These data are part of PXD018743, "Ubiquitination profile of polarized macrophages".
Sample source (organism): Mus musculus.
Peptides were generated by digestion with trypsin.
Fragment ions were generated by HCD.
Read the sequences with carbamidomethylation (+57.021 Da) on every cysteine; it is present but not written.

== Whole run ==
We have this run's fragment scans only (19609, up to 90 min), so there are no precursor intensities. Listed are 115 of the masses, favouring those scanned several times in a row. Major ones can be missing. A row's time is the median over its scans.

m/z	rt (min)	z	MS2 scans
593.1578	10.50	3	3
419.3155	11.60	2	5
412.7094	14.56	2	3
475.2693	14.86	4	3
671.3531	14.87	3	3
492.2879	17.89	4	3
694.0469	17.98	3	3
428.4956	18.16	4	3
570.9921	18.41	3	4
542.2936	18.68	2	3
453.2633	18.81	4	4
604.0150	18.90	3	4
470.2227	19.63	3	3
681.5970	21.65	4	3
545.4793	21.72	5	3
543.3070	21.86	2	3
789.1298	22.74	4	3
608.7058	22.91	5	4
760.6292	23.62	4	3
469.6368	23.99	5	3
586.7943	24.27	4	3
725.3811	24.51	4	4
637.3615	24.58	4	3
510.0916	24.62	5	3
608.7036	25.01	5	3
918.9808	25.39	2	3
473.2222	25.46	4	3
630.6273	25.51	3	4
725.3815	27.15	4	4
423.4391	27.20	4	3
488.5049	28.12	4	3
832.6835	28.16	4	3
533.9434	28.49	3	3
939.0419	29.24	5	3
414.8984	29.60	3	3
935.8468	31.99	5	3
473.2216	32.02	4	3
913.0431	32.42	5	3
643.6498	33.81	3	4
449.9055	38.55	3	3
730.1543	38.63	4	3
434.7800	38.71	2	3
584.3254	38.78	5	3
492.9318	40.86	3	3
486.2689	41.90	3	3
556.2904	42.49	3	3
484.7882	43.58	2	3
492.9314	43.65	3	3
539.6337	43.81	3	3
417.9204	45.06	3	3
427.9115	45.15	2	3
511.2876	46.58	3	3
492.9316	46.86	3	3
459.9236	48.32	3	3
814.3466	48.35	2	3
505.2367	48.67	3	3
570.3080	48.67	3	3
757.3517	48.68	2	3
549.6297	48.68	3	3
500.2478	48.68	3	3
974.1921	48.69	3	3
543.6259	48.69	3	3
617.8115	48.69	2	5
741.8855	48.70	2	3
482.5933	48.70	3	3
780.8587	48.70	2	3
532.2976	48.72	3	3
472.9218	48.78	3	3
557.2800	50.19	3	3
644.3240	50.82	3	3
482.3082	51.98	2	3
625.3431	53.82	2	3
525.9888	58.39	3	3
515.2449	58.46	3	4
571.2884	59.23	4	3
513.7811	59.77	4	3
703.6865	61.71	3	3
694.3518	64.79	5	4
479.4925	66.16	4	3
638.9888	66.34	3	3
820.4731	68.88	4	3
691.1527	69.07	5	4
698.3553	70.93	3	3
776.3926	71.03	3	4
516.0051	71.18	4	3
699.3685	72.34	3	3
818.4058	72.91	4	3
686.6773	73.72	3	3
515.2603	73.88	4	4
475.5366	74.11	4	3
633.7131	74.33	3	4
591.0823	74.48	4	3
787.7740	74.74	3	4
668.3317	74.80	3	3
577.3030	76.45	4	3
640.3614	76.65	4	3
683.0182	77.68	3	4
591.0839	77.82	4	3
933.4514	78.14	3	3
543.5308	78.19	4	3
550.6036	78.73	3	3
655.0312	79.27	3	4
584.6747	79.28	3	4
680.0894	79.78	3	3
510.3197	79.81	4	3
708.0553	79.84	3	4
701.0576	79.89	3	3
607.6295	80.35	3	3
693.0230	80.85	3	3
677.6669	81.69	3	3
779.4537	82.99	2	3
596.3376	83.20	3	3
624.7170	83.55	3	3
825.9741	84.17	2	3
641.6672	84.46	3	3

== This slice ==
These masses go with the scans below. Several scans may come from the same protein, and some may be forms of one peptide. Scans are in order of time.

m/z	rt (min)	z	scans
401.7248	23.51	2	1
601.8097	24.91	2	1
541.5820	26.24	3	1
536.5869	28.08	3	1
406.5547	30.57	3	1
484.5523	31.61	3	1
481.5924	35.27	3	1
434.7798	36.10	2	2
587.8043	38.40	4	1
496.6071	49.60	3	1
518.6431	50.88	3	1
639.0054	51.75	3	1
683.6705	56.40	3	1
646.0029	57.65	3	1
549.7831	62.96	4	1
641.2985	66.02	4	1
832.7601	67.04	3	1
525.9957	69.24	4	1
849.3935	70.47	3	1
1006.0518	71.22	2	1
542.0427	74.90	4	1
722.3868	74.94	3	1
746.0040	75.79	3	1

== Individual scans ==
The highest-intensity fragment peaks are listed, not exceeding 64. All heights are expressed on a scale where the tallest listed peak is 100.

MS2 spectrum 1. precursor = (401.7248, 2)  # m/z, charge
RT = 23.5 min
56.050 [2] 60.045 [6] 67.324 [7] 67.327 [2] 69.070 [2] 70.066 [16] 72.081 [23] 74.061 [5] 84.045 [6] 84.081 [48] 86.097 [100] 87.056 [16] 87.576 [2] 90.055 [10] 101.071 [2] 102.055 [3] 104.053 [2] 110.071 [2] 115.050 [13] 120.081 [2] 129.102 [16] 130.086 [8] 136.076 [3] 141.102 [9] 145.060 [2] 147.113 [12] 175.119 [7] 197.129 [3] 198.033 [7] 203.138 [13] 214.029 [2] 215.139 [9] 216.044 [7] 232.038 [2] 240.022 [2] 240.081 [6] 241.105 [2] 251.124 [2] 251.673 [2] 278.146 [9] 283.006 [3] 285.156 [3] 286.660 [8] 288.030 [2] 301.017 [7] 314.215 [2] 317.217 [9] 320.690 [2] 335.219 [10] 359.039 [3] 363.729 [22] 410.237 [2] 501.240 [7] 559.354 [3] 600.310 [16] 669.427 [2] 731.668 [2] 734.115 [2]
Likeliest peptide: SGNK[GG]VIA [weak]
Ions assigned: 60.045 is a1; 72.081 is imm(V); 86.097 is imm(L/I); 87.056 is imm(N); 90.055 is y1; 145.060 is b2; 203.138 is y2; 251.124 is b4^2; 501.240 is b4; 600.310 is b5

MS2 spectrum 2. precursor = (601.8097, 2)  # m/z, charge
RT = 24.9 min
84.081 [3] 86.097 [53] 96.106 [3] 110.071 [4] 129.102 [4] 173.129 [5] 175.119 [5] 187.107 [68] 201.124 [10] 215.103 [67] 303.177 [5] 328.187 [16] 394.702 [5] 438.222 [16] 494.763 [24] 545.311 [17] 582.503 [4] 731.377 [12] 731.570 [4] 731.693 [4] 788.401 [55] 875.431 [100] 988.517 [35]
Likeliest peptide: DVLSGGEK[GG]QR [very strong]
Ions assigned: 86.097 is imm(L/I); 173.129 is int. LS-CO; 175.119 is y1; 187.107 is a2; 201.124 is int. LS; 215.103 is b2; 303.177 is y2; 328.187 is b3; 394.702 is y6^2; 438.222 is y7^2; 494.763 is y8^2; 545.311 is y3; 731.377 is y5; 788.401 is y6; 875.431 is y7; 988.517 is y8

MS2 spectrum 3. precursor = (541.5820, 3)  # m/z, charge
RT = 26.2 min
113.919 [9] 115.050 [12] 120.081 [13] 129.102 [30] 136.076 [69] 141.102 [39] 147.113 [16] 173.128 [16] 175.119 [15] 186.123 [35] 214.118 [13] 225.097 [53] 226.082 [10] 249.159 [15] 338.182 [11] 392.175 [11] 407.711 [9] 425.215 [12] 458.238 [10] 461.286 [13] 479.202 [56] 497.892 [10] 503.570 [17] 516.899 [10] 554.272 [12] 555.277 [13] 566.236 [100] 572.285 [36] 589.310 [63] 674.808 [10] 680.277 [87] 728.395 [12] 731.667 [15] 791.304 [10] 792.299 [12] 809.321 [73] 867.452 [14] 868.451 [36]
Likeliest peptide: HSISFK[GG]ENSSCGR [very strong]
Ions assigned: 120.081 is imm(F); 175.119 is y1; 225.097 is b2; 338.182 is b3; 392.175 is y3; 407.711 is b6^2; 425.215 is b4; 479.202 is y4; 554.272 is b5-H2O; 566.236 is y5; 572.285 is b5; 680.277 is y6; 791.304 is y7-H2O; 792.299 is y7-NH3; 809.321 is y7

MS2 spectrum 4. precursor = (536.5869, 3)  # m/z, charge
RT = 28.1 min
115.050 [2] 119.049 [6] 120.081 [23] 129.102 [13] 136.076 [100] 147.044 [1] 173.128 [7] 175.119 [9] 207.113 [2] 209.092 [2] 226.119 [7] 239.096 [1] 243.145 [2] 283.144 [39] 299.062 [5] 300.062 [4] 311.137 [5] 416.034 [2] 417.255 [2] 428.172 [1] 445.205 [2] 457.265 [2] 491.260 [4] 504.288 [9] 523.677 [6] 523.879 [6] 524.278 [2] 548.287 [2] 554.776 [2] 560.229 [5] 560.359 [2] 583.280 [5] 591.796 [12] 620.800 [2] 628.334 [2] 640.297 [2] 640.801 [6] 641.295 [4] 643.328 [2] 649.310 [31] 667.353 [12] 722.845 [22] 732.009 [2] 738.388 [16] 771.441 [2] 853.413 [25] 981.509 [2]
Likeliest peptide: YFDSNKDAYSK[GG]R [very strong]
Ions assigned: 120.081 is imm(F); 136.076 is imm(Y); 175.119 is y1; 243.145 is int. NK; 283.144 is a2; 311.137 is b2; 417.255 is y2; 445.205 is int. DSNK; 491.260 is y7^2; 504.288 is y3; 548.287 is y8^2; 583.280 is y9-NH3^2; 591.796 is y9^2; 640.297 is y10-H2O^2; 640.801 is y10-NH3^2; 649.310 is y10^2; 667.353 is y4; 722.845 is y11^2; 738.388 is y5; 853.413 is y6; 981.509 is y7

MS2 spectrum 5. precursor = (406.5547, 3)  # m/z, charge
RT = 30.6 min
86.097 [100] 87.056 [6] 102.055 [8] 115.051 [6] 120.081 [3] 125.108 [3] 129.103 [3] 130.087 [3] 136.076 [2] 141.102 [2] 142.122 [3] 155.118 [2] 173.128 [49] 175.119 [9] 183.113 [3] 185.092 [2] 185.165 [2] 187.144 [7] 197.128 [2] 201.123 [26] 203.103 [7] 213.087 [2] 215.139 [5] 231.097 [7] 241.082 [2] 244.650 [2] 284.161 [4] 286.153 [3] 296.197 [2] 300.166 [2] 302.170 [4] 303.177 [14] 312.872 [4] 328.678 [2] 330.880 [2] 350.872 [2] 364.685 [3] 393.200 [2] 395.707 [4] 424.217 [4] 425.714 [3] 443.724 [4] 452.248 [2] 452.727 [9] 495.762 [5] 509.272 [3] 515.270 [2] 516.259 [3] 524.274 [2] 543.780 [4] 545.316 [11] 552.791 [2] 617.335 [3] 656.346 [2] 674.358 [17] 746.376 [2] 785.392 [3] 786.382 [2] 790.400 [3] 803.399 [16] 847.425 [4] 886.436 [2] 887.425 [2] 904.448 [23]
Likeliest peptide: LSLTEEK[GG]QR [very strong]
Ions assigned: 86.097 is imm(L/I); 102.055 is imm(E); 173.128 is a2; 175.119 is y1; 183.113 is b2-H2O; 187.144 is int. LT-CO; 197.128 is int. LT-H2O; 201.123 is b2; 203.103 is int. TE-CO; 213.087 is int. TE-H2O; 215.139 is int. LT; 231.097 is int. TE; 284.161 is int. SLT-H2O; 286.153 is y2-NH3; 296.197 is b3-H2O; 302.170 is int. SLT; 303.177 is y2; 328.678 is y4-H2O^2; 393.200 is y5-H2O^2; 443.724 is y6-H2O^2; 452.727 is y6^2; 509.272 is y7^2; 543.780 is y8-H2O^2; 545.316 is y3; 552.791 is y8^2; 656.346 is y4-H2O; 674.358 is y4; 785.392 is y5-H2O; 786.382 is y5-NH3; 803.399 is y5; 886.436 is y6-H2O; 887.425 is y6-NH3; 904.448 is y6

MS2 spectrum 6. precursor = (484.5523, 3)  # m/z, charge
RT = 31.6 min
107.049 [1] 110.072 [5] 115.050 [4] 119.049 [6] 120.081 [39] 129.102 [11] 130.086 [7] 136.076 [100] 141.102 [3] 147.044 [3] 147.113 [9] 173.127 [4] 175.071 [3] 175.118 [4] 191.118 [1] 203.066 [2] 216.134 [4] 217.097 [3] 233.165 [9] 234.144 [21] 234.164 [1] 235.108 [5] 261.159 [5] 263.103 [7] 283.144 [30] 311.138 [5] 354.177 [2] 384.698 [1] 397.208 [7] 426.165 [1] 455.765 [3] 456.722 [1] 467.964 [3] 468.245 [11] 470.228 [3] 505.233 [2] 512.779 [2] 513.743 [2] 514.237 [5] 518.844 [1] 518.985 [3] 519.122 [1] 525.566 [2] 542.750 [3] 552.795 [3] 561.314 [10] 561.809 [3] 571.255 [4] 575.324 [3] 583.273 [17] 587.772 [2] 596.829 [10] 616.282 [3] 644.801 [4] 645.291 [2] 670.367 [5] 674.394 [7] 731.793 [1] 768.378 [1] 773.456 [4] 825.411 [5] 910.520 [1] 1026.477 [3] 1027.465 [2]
Relative to scan 4, this peptide measures about 156.10 Da lighter. Recurring here: scan 4's b2. Moved by the same mass, divided by the ion's charge: scan 4's y7 to 825.411 (y6 here), y8^2 to 470.228 (y7^2 here), y9^2 to 513.743 (y8^2 here), y10^2 to 571.255 (y9^2 here), y11^2 to 644.801 (y10^2 here).
Likeliest peptide: YFDSNK[GG]DAYSK [very strong]
Ions assigned: 120.081 is imm(F); 129.102 is y1-H2O; 130.086 is y1-NH3; 136.076 is imm(Y); 147.113 is y1; 175.071 is int. DS-CO; 203.066 is int. DS; 216.134 is y2-H2O; 234.144 is y2; 235.108 is int. AY; 263.103 is int. FD; 283.144 is a2; 311.138 is b2; 397.208 is y3; 426.165 is b3; 468.245 is y4; 470.228 is y7^2; 505.233 is y8-NH3^2; 513.743 is y8^2; 571.255 is y9^2; 583.273 is y5; 644.801 is y10^2; 825.411 is y6; 1026.477 is y8

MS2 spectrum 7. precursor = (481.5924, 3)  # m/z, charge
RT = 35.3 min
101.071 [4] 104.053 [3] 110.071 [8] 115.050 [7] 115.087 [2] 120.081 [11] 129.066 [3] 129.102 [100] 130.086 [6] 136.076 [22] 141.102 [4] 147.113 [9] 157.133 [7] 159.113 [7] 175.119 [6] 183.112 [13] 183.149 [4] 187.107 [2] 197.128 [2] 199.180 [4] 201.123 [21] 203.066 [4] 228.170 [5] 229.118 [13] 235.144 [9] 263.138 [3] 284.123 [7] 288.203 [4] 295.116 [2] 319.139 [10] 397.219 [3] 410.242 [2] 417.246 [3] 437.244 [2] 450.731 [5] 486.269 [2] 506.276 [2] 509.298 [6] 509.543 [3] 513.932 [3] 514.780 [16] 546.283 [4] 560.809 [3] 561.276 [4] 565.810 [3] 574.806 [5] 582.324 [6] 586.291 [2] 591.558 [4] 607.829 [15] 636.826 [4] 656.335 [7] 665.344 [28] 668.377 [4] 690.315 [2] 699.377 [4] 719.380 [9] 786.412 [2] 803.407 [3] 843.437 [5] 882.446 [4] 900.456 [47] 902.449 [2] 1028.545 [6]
Likeliest peptide: LDSVKPLEK[GG]HY [very strong]
Ions assigned: 110.071 is imm(H); 136.076 is imm(Y); 159.113 is int. SV-CO; 187.107 is int. SV; 201.123 is a2; 203.066 is int. DS; 228.170 is int. VK; 229.118 is b2; 319.139 is y2; 450.731 is y6^2; 514.780 is y7^2; 561.276 is y3; 582.324 is int. PLEK[GG]; 607.829 is y9^2; 656.335 is y10-H2O^2; 665.344 is y10^2; 690.315 is y4; 719.380 is int. PLEK[GG]H; 803.407 is y5; 882.446 is y6-H2O; 900.456 is y6; 1028.545 is y7

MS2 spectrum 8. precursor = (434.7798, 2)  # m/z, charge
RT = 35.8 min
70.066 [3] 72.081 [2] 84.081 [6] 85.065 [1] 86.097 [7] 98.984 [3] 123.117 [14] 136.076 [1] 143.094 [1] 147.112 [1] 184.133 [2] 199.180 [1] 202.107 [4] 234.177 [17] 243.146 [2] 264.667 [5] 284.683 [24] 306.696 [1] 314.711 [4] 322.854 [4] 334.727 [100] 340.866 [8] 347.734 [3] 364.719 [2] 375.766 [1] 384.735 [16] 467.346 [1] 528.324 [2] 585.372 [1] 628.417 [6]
Likeliest peptide: unassigned

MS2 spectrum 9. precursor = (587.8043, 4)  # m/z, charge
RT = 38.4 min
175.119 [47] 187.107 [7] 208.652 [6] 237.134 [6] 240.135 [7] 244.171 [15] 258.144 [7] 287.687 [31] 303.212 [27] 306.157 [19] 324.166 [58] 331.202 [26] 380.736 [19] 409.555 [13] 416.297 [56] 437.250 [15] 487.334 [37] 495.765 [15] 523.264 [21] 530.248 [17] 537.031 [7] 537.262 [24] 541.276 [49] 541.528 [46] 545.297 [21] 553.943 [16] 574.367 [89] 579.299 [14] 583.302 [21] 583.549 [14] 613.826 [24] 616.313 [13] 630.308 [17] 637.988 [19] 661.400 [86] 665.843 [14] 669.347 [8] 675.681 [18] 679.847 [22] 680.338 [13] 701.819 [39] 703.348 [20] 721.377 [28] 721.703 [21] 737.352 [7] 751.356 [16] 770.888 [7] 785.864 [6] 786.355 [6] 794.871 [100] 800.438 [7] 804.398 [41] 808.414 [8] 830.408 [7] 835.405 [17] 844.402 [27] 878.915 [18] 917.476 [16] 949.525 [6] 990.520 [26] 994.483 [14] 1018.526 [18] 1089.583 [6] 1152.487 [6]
Likeliest peptide: SVHLK[GG]EGEQHVDDVSSALKR [very strong]
Ions assigned: 175.119 is y1; 187.107 is b2; 208.652 is y3^2; 237.134 is int. VH; 244.171 is y4^2; 287.687 is y5^2; 303.212 is y2; 306.157 is b3-H2O; 324.166 is b3; 331.202 is y6^2; 380.736 is y7^2; 409.555 is y11^3; 416.297 is y3; 437.250 is b4; 487.334 is y4; 495.765 is y9^2; 530.248 is b13^3; 541.276 is y18^4; 541.528 is y18^4+i; 545.297 is y10^2; 574.367 is y5; 583.302 is precursor-H2O^4; 583.549 is precursor-NH3^4; 613.826 is y11^2; 630.308 is b10^2; 637.988 is y16^3; 661.400 is y6; 669.347 is y12-NH3^2; 675.681 is y17^3; 679.847 is b11^2; 737.352 is b12^2; 770.888 is y14^2; 785.864 is b13-H2O^2; 786.355 is b13-NH3^2; 794.871 is b13^2; 835.405 is y15^2; 844.402 is b14^2; 878.915 is b15-H2O^2; 990.520 is y9; 994.483 is b8; 1089.583 is y10

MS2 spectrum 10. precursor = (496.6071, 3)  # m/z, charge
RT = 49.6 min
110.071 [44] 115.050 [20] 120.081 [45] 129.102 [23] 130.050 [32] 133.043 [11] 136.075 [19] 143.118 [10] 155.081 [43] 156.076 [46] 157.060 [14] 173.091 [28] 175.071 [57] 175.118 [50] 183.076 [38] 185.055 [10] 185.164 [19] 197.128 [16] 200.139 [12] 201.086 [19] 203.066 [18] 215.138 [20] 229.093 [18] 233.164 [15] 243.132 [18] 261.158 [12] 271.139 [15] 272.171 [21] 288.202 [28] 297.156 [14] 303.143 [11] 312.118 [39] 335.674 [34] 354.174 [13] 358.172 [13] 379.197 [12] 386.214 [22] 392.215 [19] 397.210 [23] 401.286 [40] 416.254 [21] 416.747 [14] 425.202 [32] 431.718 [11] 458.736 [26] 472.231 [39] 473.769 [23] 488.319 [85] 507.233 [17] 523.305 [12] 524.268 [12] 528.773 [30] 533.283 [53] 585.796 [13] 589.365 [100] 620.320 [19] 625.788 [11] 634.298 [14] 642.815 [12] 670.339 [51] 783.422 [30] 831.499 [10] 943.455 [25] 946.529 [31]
Likeliest peptide: EAELVDK[GG]TSLIR [very strong]
Ions assigned: 173.091 is a2; 175.118 is y1; 183.076 is b2-H2O; 201.086 is b2; 288.202 is y2; 312.118 is b3-H2O; 401.286 is y3; 416.254 is y6^2; 425.202 is b4-H2O; 473.769 is y7^2; 488.319 is y4; 523.305 is y8^2; 524.268 is b5-H2O; 589.365 is y5; 831.499 is y6; 946.529 is y7
Further peaks fit a co-eluting peptide: DSNNLCLHFNPR (3+, m/z 496.23): 203.066 is b2; 272.171 is y2; 386.214 is y3; 533.283 is y4; 670.339 is y5; 783.422 is y6; 943.455 is y7

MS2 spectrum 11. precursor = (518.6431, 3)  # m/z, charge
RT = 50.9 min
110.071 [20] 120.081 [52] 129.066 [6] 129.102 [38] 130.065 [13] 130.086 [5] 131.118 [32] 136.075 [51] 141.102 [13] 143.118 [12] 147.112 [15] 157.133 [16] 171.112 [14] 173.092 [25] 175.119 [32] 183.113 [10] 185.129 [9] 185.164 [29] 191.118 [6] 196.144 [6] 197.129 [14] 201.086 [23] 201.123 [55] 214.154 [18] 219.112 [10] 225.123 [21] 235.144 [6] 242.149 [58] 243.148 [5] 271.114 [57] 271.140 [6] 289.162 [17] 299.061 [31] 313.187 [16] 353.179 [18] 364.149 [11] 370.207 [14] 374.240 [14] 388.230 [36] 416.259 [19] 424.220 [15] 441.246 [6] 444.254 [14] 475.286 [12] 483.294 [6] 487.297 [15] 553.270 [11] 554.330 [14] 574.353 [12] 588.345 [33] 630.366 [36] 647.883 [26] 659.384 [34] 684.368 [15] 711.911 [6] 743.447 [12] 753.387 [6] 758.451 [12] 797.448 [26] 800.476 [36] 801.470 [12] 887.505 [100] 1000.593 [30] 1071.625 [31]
Likeliest peptide: IQQLAISGLK[GG]VNR [very strong]
Ions assigned: 175.119 is y1; 214.154 is a2; 225.123 is b2-NH3; 242.149 is b2; 289.162 is y2; 313.187 is int. QLA; 353.179 is b3-NH3; 370.207 is b3; 388.230 is y3; 441.246 is int. QQLA; 444.254 is y7^2; 483.294 is b4; 554.330 is b5; 630.366 is y4; 647.883 is y11-H2O^2; 711.911 is y12-H2O^2; 743.447 is y5; 800.476 is y6; 887.505 is y7; 1000.593 is y8; 1071.625 is y9

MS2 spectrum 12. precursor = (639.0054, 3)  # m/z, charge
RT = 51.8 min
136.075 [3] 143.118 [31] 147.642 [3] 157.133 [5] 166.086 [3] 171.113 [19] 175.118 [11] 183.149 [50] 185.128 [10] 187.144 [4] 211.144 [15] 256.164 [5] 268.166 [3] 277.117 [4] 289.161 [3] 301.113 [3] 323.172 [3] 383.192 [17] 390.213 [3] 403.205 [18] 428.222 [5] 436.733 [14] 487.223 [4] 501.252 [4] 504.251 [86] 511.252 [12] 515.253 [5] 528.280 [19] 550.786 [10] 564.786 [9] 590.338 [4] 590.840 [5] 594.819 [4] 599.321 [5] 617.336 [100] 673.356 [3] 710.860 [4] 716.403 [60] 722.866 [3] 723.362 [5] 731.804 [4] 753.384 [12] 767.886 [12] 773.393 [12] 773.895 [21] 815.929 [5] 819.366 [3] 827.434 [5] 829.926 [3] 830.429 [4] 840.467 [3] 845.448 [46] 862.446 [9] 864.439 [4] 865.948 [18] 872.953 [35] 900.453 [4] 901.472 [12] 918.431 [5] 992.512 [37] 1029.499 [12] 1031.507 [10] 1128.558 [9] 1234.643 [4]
Likeliest peptide: VAPIGDQK[GG]FEVITNNR [very strong]
Ions assigned: 143.118 is a2; 171.113 is b2; 175.118 is y1; 183.149 is int. PI-CO; 211.144 is int. PI; 268.166 is b3; 277.117 is int. FE; 289.161 is y2; 301.113 is int. GDQ; 383.192 is int. PIGD; 390.213 is int. K[GG]F; 403.205 is y3; 487.223 is y4-NH3; 504.251 is y4; 511.252 is int. PIGDQ; 599.321 is y5-H2O; 617.336 is y5; 716.403 is y6; 753.384 is int. PIGDQK[GG]; 767.886 is y12^2; 827.434 is y7-H2O; 845.448 is y7; 862.446 is b15-NH3^2; 864.439 is y14-NH3^2; 872.953 is y14^2; 992.512 is y8; 1234.643 is y9

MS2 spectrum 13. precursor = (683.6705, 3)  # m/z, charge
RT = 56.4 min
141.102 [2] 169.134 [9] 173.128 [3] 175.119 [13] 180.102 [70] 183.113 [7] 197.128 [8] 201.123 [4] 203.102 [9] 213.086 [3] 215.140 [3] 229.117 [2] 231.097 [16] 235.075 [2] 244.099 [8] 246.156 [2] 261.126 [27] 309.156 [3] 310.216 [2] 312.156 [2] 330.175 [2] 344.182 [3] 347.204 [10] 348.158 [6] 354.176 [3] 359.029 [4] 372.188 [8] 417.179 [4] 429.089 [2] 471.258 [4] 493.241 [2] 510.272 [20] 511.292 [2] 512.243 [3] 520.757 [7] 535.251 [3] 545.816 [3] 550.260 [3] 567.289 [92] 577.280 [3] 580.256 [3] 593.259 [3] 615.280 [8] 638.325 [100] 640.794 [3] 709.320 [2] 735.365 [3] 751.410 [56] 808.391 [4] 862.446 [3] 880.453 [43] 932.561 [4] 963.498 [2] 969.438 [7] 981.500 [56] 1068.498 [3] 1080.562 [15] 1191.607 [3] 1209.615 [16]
Likeliest peptide: IM[Oxidation]SSYK[GG]EVTELAGYTAR [very strong]
Ions assigned: 173.128 is int. VT-CO; 175.119 is y1; 183.113 is int. VT-H2O; 197.128 is b2-CH4SO; 201.123 is int. VT; 203.102 is int. TE-CO; 213.086 is int. TE-H2O; 229.117 is int. EV; 231.097 is int. TE; 235.075 is int. M[Oxidation]S; 246.156 is y2; 261.126 is b2; 330.175 is y3-NH3; 344.182 is int. TEL; 347.204 is y3; 348.158 is b3; 354.176 is int. K[GG]E-H2O; 372.188 is int. K[GG]E; 417.179 is b4-H2O; 471.258 is int. K[GG]EV; 493.241 is y4-NH3; 510.272 is y4; 535.251 is int. YK[GG]E; 550.260 is y5-NH3; 567.289 is y5; 638.325 is y6; 640.794 is b10-H2O^2; 751.410 is y7; 862.446 is y8-H2O; 880.453 is y8; 963.498 is y9-H2O; 969.438 is b7; 981.500 is y9; 1068.498 is b8; 1080.562 is y10; 1191.607 is y11-H2O; 1209.615 is y11

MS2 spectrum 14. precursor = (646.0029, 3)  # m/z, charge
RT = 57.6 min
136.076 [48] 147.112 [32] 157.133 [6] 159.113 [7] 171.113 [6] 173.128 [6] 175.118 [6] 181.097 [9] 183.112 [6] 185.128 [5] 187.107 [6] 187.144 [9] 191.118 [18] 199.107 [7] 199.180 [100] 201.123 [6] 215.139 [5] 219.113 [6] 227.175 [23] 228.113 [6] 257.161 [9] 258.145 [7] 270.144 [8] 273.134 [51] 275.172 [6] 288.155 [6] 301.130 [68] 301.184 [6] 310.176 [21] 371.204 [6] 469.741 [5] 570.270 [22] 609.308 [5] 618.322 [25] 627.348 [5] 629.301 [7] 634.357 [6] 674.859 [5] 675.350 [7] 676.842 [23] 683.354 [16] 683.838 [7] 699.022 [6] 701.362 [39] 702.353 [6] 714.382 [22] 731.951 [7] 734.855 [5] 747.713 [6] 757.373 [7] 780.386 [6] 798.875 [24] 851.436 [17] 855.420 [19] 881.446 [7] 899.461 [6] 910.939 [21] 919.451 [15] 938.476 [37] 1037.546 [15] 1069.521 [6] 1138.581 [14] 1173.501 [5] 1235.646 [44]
Likeliest peptide: HYSVTLPTVSHSGFLYK [very strong]
Ions assigned: 136.076 is imm(Y); 147.112 is y1; 159.113 is int. SV-CO; 171.113 is int. PT-CO; 173.128 is int. VT-CO; 181.097 is int. PT-H2O; 183.112 is int. VT-H2O; 187.107 is int. SV; 187.144 is int. TL-CO; 199.107 is int. PT; 201.123 is int. VT; 215.139 is int. TL; 270.144 is int. SVT-H2O; 273.134 is a2; 288.155 is int. SVT; 301.130 is b2; 310.176 is y2; 469.741 is y8^2; 570.270 is b5-H2O; 609.308 is y11-H2O^2; 618.322 is y11^2; 627.348 is y5; 674.859 is y12^2; 683.354 is b6-H2O; 683.838 is b13^2; 701.362 is b6; 714.382 is y6; 757.373 is b14^2; 851.436 is y7; 881.446 is b8-H2O; 899.461 is b8; 938.476 is y8; 1037.546 is y9; 1138.581 is y10; 1235.646 is y11

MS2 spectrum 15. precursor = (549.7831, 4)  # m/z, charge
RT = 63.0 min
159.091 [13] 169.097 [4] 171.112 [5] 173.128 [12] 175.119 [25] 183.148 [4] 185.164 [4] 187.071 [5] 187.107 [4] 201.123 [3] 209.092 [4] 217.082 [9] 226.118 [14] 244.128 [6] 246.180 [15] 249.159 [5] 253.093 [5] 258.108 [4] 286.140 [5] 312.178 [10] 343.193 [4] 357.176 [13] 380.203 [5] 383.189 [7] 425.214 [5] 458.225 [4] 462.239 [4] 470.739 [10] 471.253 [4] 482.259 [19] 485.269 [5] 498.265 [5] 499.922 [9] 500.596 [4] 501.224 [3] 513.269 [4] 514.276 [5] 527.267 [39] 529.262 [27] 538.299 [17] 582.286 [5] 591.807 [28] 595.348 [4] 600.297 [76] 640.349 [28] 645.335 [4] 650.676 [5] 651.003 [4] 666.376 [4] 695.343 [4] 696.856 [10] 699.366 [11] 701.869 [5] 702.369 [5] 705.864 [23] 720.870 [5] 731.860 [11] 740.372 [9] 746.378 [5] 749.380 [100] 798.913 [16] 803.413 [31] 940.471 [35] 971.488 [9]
Likeliest peptide: DKVDAAVSEVK[GG]HYLSQHR [very strong]
Ions assigned: 169.097 is int. VS-H2O; 171.112 is int. AV; 173.128 is int. LS-CO; 175.119 is y1; 187.071 is int. DA; 187.107 is int. VS; 201.123 is int. LS; 217.082 is int. SE; 226.118 is b2-H2O; 244.128 is b2; 258.108 is int. DAA; 286.140 is int. VDA; 312.178 is y2; 343.193 is b3; 357.176 is int. VDAA; 380.203 is int. K[GG]H; 458.225 is b4; 470.739 is y7^2; 471.253 is int. EVK[GG]; 499.922 is y11^3; 527.267 is y4; 529.262 is b5; 582.286 is b6-H2O; 591.807 is y8^2; 600.297 is b6; 640.349 is y5; 696.856 is y10-H2O^2; 699.366 is b7; 705.864 is y10^2; 740.372 is y11-H2O^2; 749.380 is y11^2; 798.913 is y12^2; 803.413 is y6; 940.471 is y7

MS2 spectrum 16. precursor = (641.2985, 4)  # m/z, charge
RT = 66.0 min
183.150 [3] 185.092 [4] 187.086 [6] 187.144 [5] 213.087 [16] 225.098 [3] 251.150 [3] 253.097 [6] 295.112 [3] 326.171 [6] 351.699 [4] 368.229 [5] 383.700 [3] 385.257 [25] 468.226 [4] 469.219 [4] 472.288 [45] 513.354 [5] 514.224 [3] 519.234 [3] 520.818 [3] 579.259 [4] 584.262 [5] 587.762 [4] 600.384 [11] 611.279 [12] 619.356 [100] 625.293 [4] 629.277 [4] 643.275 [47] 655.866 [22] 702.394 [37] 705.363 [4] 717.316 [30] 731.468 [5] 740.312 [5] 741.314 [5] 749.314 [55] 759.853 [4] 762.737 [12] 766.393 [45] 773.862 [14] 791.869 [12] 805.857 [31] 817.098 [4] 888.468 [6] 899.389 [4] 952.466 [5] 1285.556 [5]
Likeliest peptide: SPFHSMLHM[Dioxidation]GQPDLWM[Oxidation]FSPIR [very weak]; alternatively SPFHSM[Dioxidation]LHMGQPDLWM[Oxidation]FSPIR [very weak]
The fragments leave the site open.
Ions assigned (best match): 185.092 is b2; 213.087 is int. PD; 225.098 is int. HS; 251.150 is int. LH; 295.112 is int. M[Oxidation]F; 326.171 is int. PDL; 351.699 is y6-CH4SO^2; 368.229 is y3-NH3; 383.700 is y6^2; 385.257 is y3; 468.226 is y7-NH3^2; 469.219 is b4; 472.288 is y4; 619.356 is y5; 643.275 is b11^2; 702.394 is y6-CH4SO; 740.312 is b13-H2O^2; 749.314 is b13^2; 766.393 is y6; 805.857 is b14^2; 888.468 is y7-CH4SO; 952.466 is y7; 1285.556 is b11

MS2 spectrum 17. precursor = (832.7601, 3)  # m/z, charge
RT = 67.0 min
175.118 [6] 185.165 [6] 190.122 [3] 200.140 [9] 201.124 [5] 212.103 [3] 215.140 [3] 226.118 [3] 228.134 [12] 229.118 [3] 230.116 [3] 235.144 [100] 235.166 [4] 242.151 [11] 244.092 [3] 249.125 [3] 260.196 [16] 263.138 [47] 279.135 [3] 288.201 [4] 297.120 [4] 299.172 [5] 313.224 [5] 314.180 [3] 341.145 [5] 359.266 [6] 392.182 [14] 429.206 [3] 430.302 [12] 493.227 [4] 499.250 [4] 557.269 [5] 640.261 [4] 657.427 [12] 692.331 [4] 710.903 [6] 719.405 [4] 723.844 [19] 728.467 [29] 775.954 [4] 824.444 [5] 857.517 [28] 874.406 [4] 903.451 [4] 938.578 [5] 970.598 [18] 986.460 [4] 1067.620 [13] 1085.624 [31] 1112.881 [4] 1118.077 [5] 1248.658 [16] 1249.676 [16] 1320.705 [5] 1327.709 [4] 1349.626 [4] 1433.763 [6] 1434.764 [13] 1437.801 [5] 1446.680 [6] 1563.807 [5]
Likeliest peptide: YVETQAK[GG]ENAYDLEANLAVLK [very strong]
Ions assigned: 200.140 is int. NL-CO; 201.124 is int. VE-CO; 212.103 is int. TQ-H2O; 228.134 is int. NL; 229.118 is int. VE; 230.116 is int. TQ; 235.144 is a2; 244.092 is int. EN; 260.196 is y2; 263.138 is b2; 299.172 is int. ANL; 314.180 is int. AK[GG]; 359.266 is y3; 392.182 is b3; 430.302 is y4; 493.227 is b4; 557.269 is int. AK[GG]EN; 657.427 is y6; 692.331 is b6; 728.467 is y7; 857.517 is y8; 970.598 is y9; 1067.620 is y10-H2O; 1085.624 is y10; 1433.763 is y13

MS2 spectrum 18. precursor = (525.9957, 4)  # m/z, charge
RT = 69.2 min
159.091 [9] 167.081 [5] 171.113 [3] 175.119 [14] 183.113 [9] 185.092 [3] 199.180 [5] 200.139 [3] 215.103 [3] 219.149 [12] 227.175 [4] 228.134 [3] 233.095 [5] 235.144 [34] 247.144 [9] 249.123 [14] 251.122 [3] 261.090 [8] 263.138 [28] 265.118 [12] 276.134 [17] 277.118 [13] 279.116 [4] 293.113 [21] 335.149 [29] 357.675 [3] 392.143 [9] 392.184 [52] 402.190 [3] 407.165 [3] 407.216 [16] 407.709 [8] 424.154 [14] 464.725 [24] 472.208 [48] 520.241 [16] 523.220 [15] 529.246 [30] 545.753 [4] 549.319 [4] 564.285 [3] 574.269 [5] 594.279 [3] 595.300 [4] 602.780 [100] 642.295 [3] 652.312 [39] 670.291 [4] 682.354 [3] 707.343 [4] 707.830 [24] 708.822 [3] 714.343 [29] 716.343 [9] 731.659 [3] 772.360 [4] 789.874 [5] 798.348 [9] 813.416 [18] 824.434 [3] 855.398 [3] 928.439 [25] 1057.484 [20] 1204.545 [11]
Likeliest peptide: VYEMFQVFEDVK[GG]HCR [very strong]
Ions assigned: 175.119 is y1; 200.139 is int. QV-CO; 215.103 is int. DV; 219.149 is int. VF-CO; 228.134 is int. QV; 233.095 is int. EM-CO; 235.144 is a2; 247.144 is int. VF; 249.123 is int. FE-CO; 251.122 is int. MF-CO; 261.090 is int. EM; 263.138 is b2; 265.118 is int. YE-CO; 276.134 is int. FQ; 277.118 is int. FE; 279.116 is int. MF; 293.113 is int. YE; 335.149 is y2; 357.675 is y4^2; 392.143 is int. FED; 392.184 is b3; 402.190 is y8^3; 407.216 is y5^2; 424.154 is int. YEM; 464.725 is y6^2; 472.208 is y3; 520.241 is y7-H2O^2; 523.220 is b4; 529.246 is y7^2; 602.780 is y8^2; 642.295 is a5; 652.312 is y9^2; 670.291 is b5; 707.343 is y10-H2O^2; 707.830 is y10-NH3^2; 714.343 is y4; 716.343 is y10^2; 789.874 is y11^2; 798.348 is b6; 813.416 is y5; 855.398 is y12^2; 928.439 is y6; 1057.484 is y7; 1204.545 is y8

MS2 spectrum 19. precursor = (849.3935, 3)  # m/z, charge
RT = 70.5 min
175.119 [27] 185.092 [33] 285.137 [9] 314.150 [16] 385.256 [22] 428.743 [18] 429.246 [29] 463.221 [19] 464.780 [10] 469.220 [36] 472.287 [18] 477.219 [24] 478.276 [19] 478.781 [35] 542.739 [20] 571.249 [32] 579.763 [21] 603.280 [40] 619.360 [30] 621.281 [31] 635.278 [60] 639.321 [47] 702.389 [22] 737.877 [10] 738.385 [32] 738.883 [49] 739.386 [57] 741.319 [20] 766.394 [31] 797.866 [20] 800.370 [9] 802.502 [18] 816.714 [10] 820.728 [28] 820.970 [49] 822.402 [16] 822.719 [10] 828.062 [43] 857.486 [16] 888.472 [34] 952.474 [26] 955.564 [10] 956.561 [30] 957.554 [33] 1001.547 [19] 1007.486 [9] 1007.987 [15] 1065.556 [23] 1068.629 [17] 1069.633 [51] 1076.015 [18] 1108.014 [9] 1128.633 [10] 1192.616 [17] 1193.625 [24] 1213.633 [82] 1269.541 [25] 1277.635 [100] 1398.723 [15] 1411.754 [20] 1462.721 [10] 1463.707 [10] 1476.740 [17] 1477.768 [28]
Likeliest peptide: SPFHSM[Oxidation]LHMGQPDLWM[Oxidation]FSPIR [weak]; alternatively SPFHSMLHM[Oxidation]GQPDLWM[Oxidation]FSPIR [very weak]
The fragments leave the site open.
Ions assigned (best match): 175.119 is y1; 185.092 is b2; 314.150 is b3-H2O; 385.256 is y3; 469.220 is b4; 472.287 is y4; 477.219 is b8^2; 542.739 is b9^2; 571.249 is b10^2; 619.360 is y5; 635.278 is b11^2; 639.321 is y10^2; 702.389 is y6-CH4SO; 741.319 is b13^2; 766.394 is y6; 797.866 is b14^2; 828.062 is precursor-CH4SO^3; 888.472 is y7-CH4SO; 952.474 is y7; 1065.556 is y8; 1076.015 is y18-CH4SO^2; 1108.014 is y18^2; 1213.633 is y10-CH4SO; 1269.541 is b11; 1277.635 is y10; 1398.723 is y12-CH4SO; 1462.721 is y12

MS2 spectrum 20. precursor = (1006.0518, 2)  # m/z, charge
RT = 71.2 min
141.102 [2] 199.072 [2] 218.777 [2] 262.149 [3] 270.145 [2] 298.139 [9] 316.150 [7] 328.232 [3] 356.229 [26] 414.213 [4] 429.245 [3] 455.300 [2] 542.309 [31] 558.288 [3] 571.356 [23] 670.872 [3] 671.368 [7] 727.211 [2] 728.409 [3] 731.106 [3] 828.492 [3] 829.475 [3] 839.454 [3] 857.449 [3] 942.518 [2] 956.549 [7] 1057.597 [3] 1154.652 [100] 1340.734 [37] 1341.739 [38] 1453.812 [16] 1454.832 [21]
Likeliest peptide: [Acetyl]-SSVK[GG]LWPTGASAVPLVSR [very strong]
Ions assigned: 199.072 is b2-H2O; 262.149 is y2; 298.139 is b3-H2O; 316.150 is b3; 328.232 is int. K[GG]L-CO; 356.229 is int. K[GG]L; 429.245 is int. SVK[GG]; 455.300 is int. VK[GG]L; 542.309 is int. K[GG]LW; 558.288 is b4; 571.356 is y5; 670.872 is y13^2; 671.368 is b5; 828.492 is y8; 857.449 is b6; 956.549 is y10; 1057.597 is y11; 1154.652 is y12; 1340.734 is y13; 1341.739 is y13+i; 1453.812 is y14

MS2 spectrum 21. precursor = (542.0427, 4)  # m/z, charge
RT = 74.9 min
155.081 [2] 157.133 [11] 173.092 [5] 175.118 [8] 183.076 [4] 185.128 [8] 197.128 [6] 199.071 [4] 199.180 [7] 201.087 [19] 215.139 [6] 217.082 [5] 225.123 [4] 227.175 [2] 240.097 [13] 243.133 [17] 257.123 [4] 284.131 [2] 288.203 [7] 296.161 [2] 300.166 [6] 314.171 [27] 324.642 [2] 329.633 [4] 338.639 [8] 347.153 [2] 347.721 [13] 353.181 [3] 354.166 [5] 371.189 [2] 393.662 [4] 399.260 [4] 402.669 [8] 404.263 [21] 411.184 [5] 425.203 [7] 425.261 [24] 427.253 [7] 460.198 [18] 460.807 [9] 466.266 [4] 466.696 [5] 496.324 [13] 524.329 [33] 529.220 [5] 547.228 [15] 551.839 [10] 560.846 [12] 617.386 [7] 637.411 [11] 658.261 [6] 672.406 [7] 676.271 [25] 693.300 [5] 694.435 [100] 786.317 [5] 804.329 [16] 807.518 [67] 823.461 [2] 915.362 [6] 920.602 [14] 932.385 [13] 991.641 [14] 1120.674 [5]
Likeliest peptide: K[GG]GCSEQQLEAILGIVHLR [very strong]
Ions assigned: 157.133 is int. AI-CO; 173.092 is int. EA-CO; 175.118 is y1; 183.076 is int. EA-H2O; 185.128 is int. AI; 199.071 is int. SE-H2O; 199.180 is int. IL-CO; 201.087 is int. EA; 215.139 is int. LE-CO; 217.082 is int. SE; 225.123 is int. LE-H2O; 227.175 is int. IL; 243.133 is int. LE; 257.123 is int. QQ; 288.203 is y2; 296.161 is int. LEA-H2O; 300.166 is b2; 314.171 is int. LEA; 329.633 is b5-H2O^2; 338.639 is b5^2; 347.721 is y6^2; 353.181 is int. QLE-H2O; 371.189 is int. QLE; 393.662 is b6-H2O^2; 402.669 is b6^2; 404.263 is y7^2; 425.261 is y3; 427.253 is int. LEAI; 460.198 is b3; 460.807 is y8^2; 466.696 is b7^2; 496.324 is y9^2; 524.329 is y4; 529.220 is b4-H2O; 547.228 is b4; 551.839 is y10-H2O^2; 560.846 is y10^2; 617.386 is y11^2; 637.411 is y5; 658.261 is b5-H2O; 672.406 is y12-H2O^2; 676.271 is b5; 694.435 is y6; 786.317 is b6-H2O; 804.329 is b6; 807.518 is y7; 915.362 is b7-NH3; 920.602 is y8; 932.385 is b7; 991.641 is y9; 1120.674 is y10

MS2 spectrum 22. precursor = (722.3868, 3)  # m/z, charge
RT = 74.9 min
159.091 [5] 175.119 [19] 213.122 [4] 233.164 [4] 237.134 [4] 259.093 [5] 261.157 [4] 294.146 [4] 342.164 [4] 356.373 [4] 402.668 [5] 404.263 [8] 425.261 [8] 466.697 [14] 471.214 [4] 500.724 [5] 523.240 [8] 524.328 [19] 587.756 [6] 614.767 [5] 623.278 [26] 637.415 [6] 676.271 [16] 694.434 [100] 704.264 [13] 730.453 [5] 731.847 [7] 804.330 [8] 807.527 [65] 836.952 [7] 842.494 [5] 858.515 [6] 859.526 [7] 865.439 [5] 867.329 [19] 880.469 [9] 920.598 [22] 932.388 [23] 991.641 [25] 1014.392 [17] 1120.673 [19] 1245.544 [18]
Same neutral mass as scan 21, in a different charge state and at about the same time. Shared peaks include scan 21's y4, y5, y6, y7, y7^2, y8, y9 and y10.
Likeliest peptide: K[GG]GCSEQQLEAILGIVHLR [very strong]
Ions assigned: 175.119 is y1; 237.134 is int. VH; 402.668 is b6^2; 404.263 is y7^2; 425.261 is y3; 466.697 is b7^2; 523.240 is b8^2; 524.328 is y4; 587.756 is b9^2; 614.767 is b10-NH3^2; 623.278 is b10^2; 637.415 is y5; 676.271 is b5; 694.434 is y6; 804.330 is b6; 807.527 is y7; 920.598 is y8; 932.388 is b7; 991.641 is y9; 1120.673 is y10; 1245.544 is b10

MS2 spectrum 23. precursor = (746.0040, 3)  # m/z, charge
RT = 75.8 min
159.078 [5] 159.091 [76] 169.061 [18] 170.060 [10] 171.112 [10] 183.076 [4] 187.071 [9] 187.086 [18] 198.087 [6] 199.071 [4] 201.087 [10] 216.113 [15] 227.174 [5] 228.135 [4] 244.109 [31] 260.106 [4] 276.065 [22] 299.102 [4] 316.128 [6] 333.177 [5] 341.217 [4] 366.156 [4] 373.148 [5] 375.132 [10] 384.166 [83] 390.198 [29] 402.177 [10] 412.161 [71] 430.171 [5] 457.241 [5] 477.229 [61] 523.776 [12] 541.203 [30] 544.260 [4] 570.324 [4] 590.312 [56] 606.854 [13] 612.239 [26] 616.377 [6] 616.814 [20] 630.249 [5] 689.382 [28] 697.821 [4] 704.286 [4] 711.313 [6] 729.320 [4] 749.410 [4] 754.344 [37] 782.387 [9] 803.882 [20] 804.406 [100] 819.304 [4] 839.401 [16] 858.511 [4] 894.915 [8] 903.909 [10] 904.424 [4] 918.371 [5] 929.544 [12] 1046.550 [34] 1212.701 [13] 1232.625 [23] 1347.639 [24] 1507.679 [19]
Likeliest peptide: EGGWEAVCDWK[GG]DVLSGGEK [very strong]
Ions assigned: 159.078 is a2; 159.091 is imm(W); 169.061 is b2-H2O; 171.112 is int. AV; 183.076 is int. EA-H2O; 187.071 is b2; 187.086 is y4-NH3^2; 201.087 is int. EA; 216.113 is int. GW-CO; 244.109 is int. GW; 260.106 is int. VC; 276.065 is int. CD; 316.128 is int. WE; 333.177 is y3; 373.148 is int. GWE; 375.132 is int. VCD; 390.198 is y4; 402.177 is a4; 412.161 is b4-H2O; 430.171 is b4; 457.241 is int. K[GG]DV; 477.229 is y5; 523.776 is y9^2; 541.203 is b5-H2O; 570.324 is int. K[GG]DVL; 590.312 is y6; 612.239 is b6-H2O; 616.814 is y10^2; 630.249 is b6; 689.382 is y7; 704.286 is int. CDWK[GG]; 711.313 is b7-H2O; 729.320 is b7; 754.344 is y12^2; 803.882 is y13^2; 804.406 is y8; 839.401 is y14^2; 894.915 is y15-H2O^2; 903.909 is y15^2; 1046.550 is y9; 1232.625 is y10; 1347.639 is y11; 1507.679 is y12

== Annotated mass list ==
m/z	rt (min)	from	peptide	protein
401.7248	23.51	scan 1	SGNK[GG]VIA (only a guess)	Ccl6, if the peptide is right
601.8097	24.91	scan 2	DVLSGGEK[GG]QR	Abcd1 (or a close relative)
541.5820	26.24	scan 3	HSISFK[GG]ENSSCGR	Ap3m1
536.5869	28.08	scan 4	YFDSNKDAYSK[GG]R	Arap1
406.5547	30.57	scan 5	LSLTEEK[GG]QR	Abcd1
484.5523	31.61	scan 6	YFDSNK[GG]DAYSK	Arap1
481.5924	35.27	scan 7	LDSVKPLEK[GG]HY	Arap1
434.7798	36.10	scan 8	unknown	-
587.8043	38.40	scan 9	SVHLK[GG]EGEQHVDDVSSALKR	Arap1
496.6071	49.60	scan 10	EAELVDK[GG]TSLIR	Ripk3
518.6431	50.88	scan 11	IQQLAISGLK[GG]VNR	Ap3m1 (or a close relative)
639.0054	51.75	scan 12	VAPIGDQK[GG]FEVITNNR	Arap1
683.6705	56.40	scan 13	IM[Oxidation]SSYK[GG]EVTELAGYTAR	Abcd1
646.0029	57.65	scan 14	HYSVTLPTVSHSGFLYK	Arap1
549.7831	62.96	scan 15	DKVDAAVSEVK[GG]HYLSQHR	Ripk3
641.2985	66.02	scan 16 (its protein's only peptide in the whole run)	SPFHSMLHM[Dioxidation]GQPDLWM[Oxidation]FSPIR (only a guess)	Plbd2, if the peptide is right (rests on one peptide)
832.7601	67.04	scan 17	YVETQAK[GG]ENAYDLEANLAVLK	Eif3k
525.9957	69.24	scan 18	VYEMFQVFEDVK[GG]HCR	Abcd1
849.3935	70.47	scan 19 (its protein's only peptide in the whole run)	SPFHSM[Oxidation]LHMGQPDLWM[Oxidation]FSPIR (site uncertain)	Plbd2 (rests on one peptide)
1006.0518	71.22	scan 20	[Acetyl]-SSVK[GG]LWPTGASAVPLVSR	Ripk3
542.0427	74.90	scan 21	K[GG]GCSEQQLEAILGIVHLR	Abcd1
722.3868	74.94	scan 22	K[GG]GCSEQQLEAILGIVHLR	Abcd1
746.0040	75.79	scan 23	EGGWEAVCDWK[GG]DVLSGGEK	Abcd1

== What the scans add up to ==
- Scans 2, 5, 13, 18, 21, 22 and 23: 6 peptides of ATP-binding cassette sub-family D member 1 (Abcd1, P48410). These scans cover residues 402-433, 569-586, 592-612 and 690-698 of its 736 residues. 1 of the peptides could also come from a close relative.
- Scans 3 and 11: 2 peptides of AP-3 complex subunit mu-1 (Ap3m1, Q9JKC8). These scans cover residues 278-290 and 379-391 of its 418 residues. 1 of the peptides could also come from a close relative.
- Scans 4, 6, 7, 9, 12 and 14: 6 peptides of Arf-GAP with Rho-GAP domain, ANK repeat and PH domain-containing protein 1 (Arap1, Q4LDD4). These scans cover residues 361-372, 382-397, 729-754 and 1016-1035 of its 1452 residues.
- Scans 10, 15 and 20: 3 peptides of Receptor-interacting serine/threonine-protein kinase 3 (Ripk3, Q9QZL0). These scans cover residues 2-19, 224-235 and 297-314 of its 486 residues.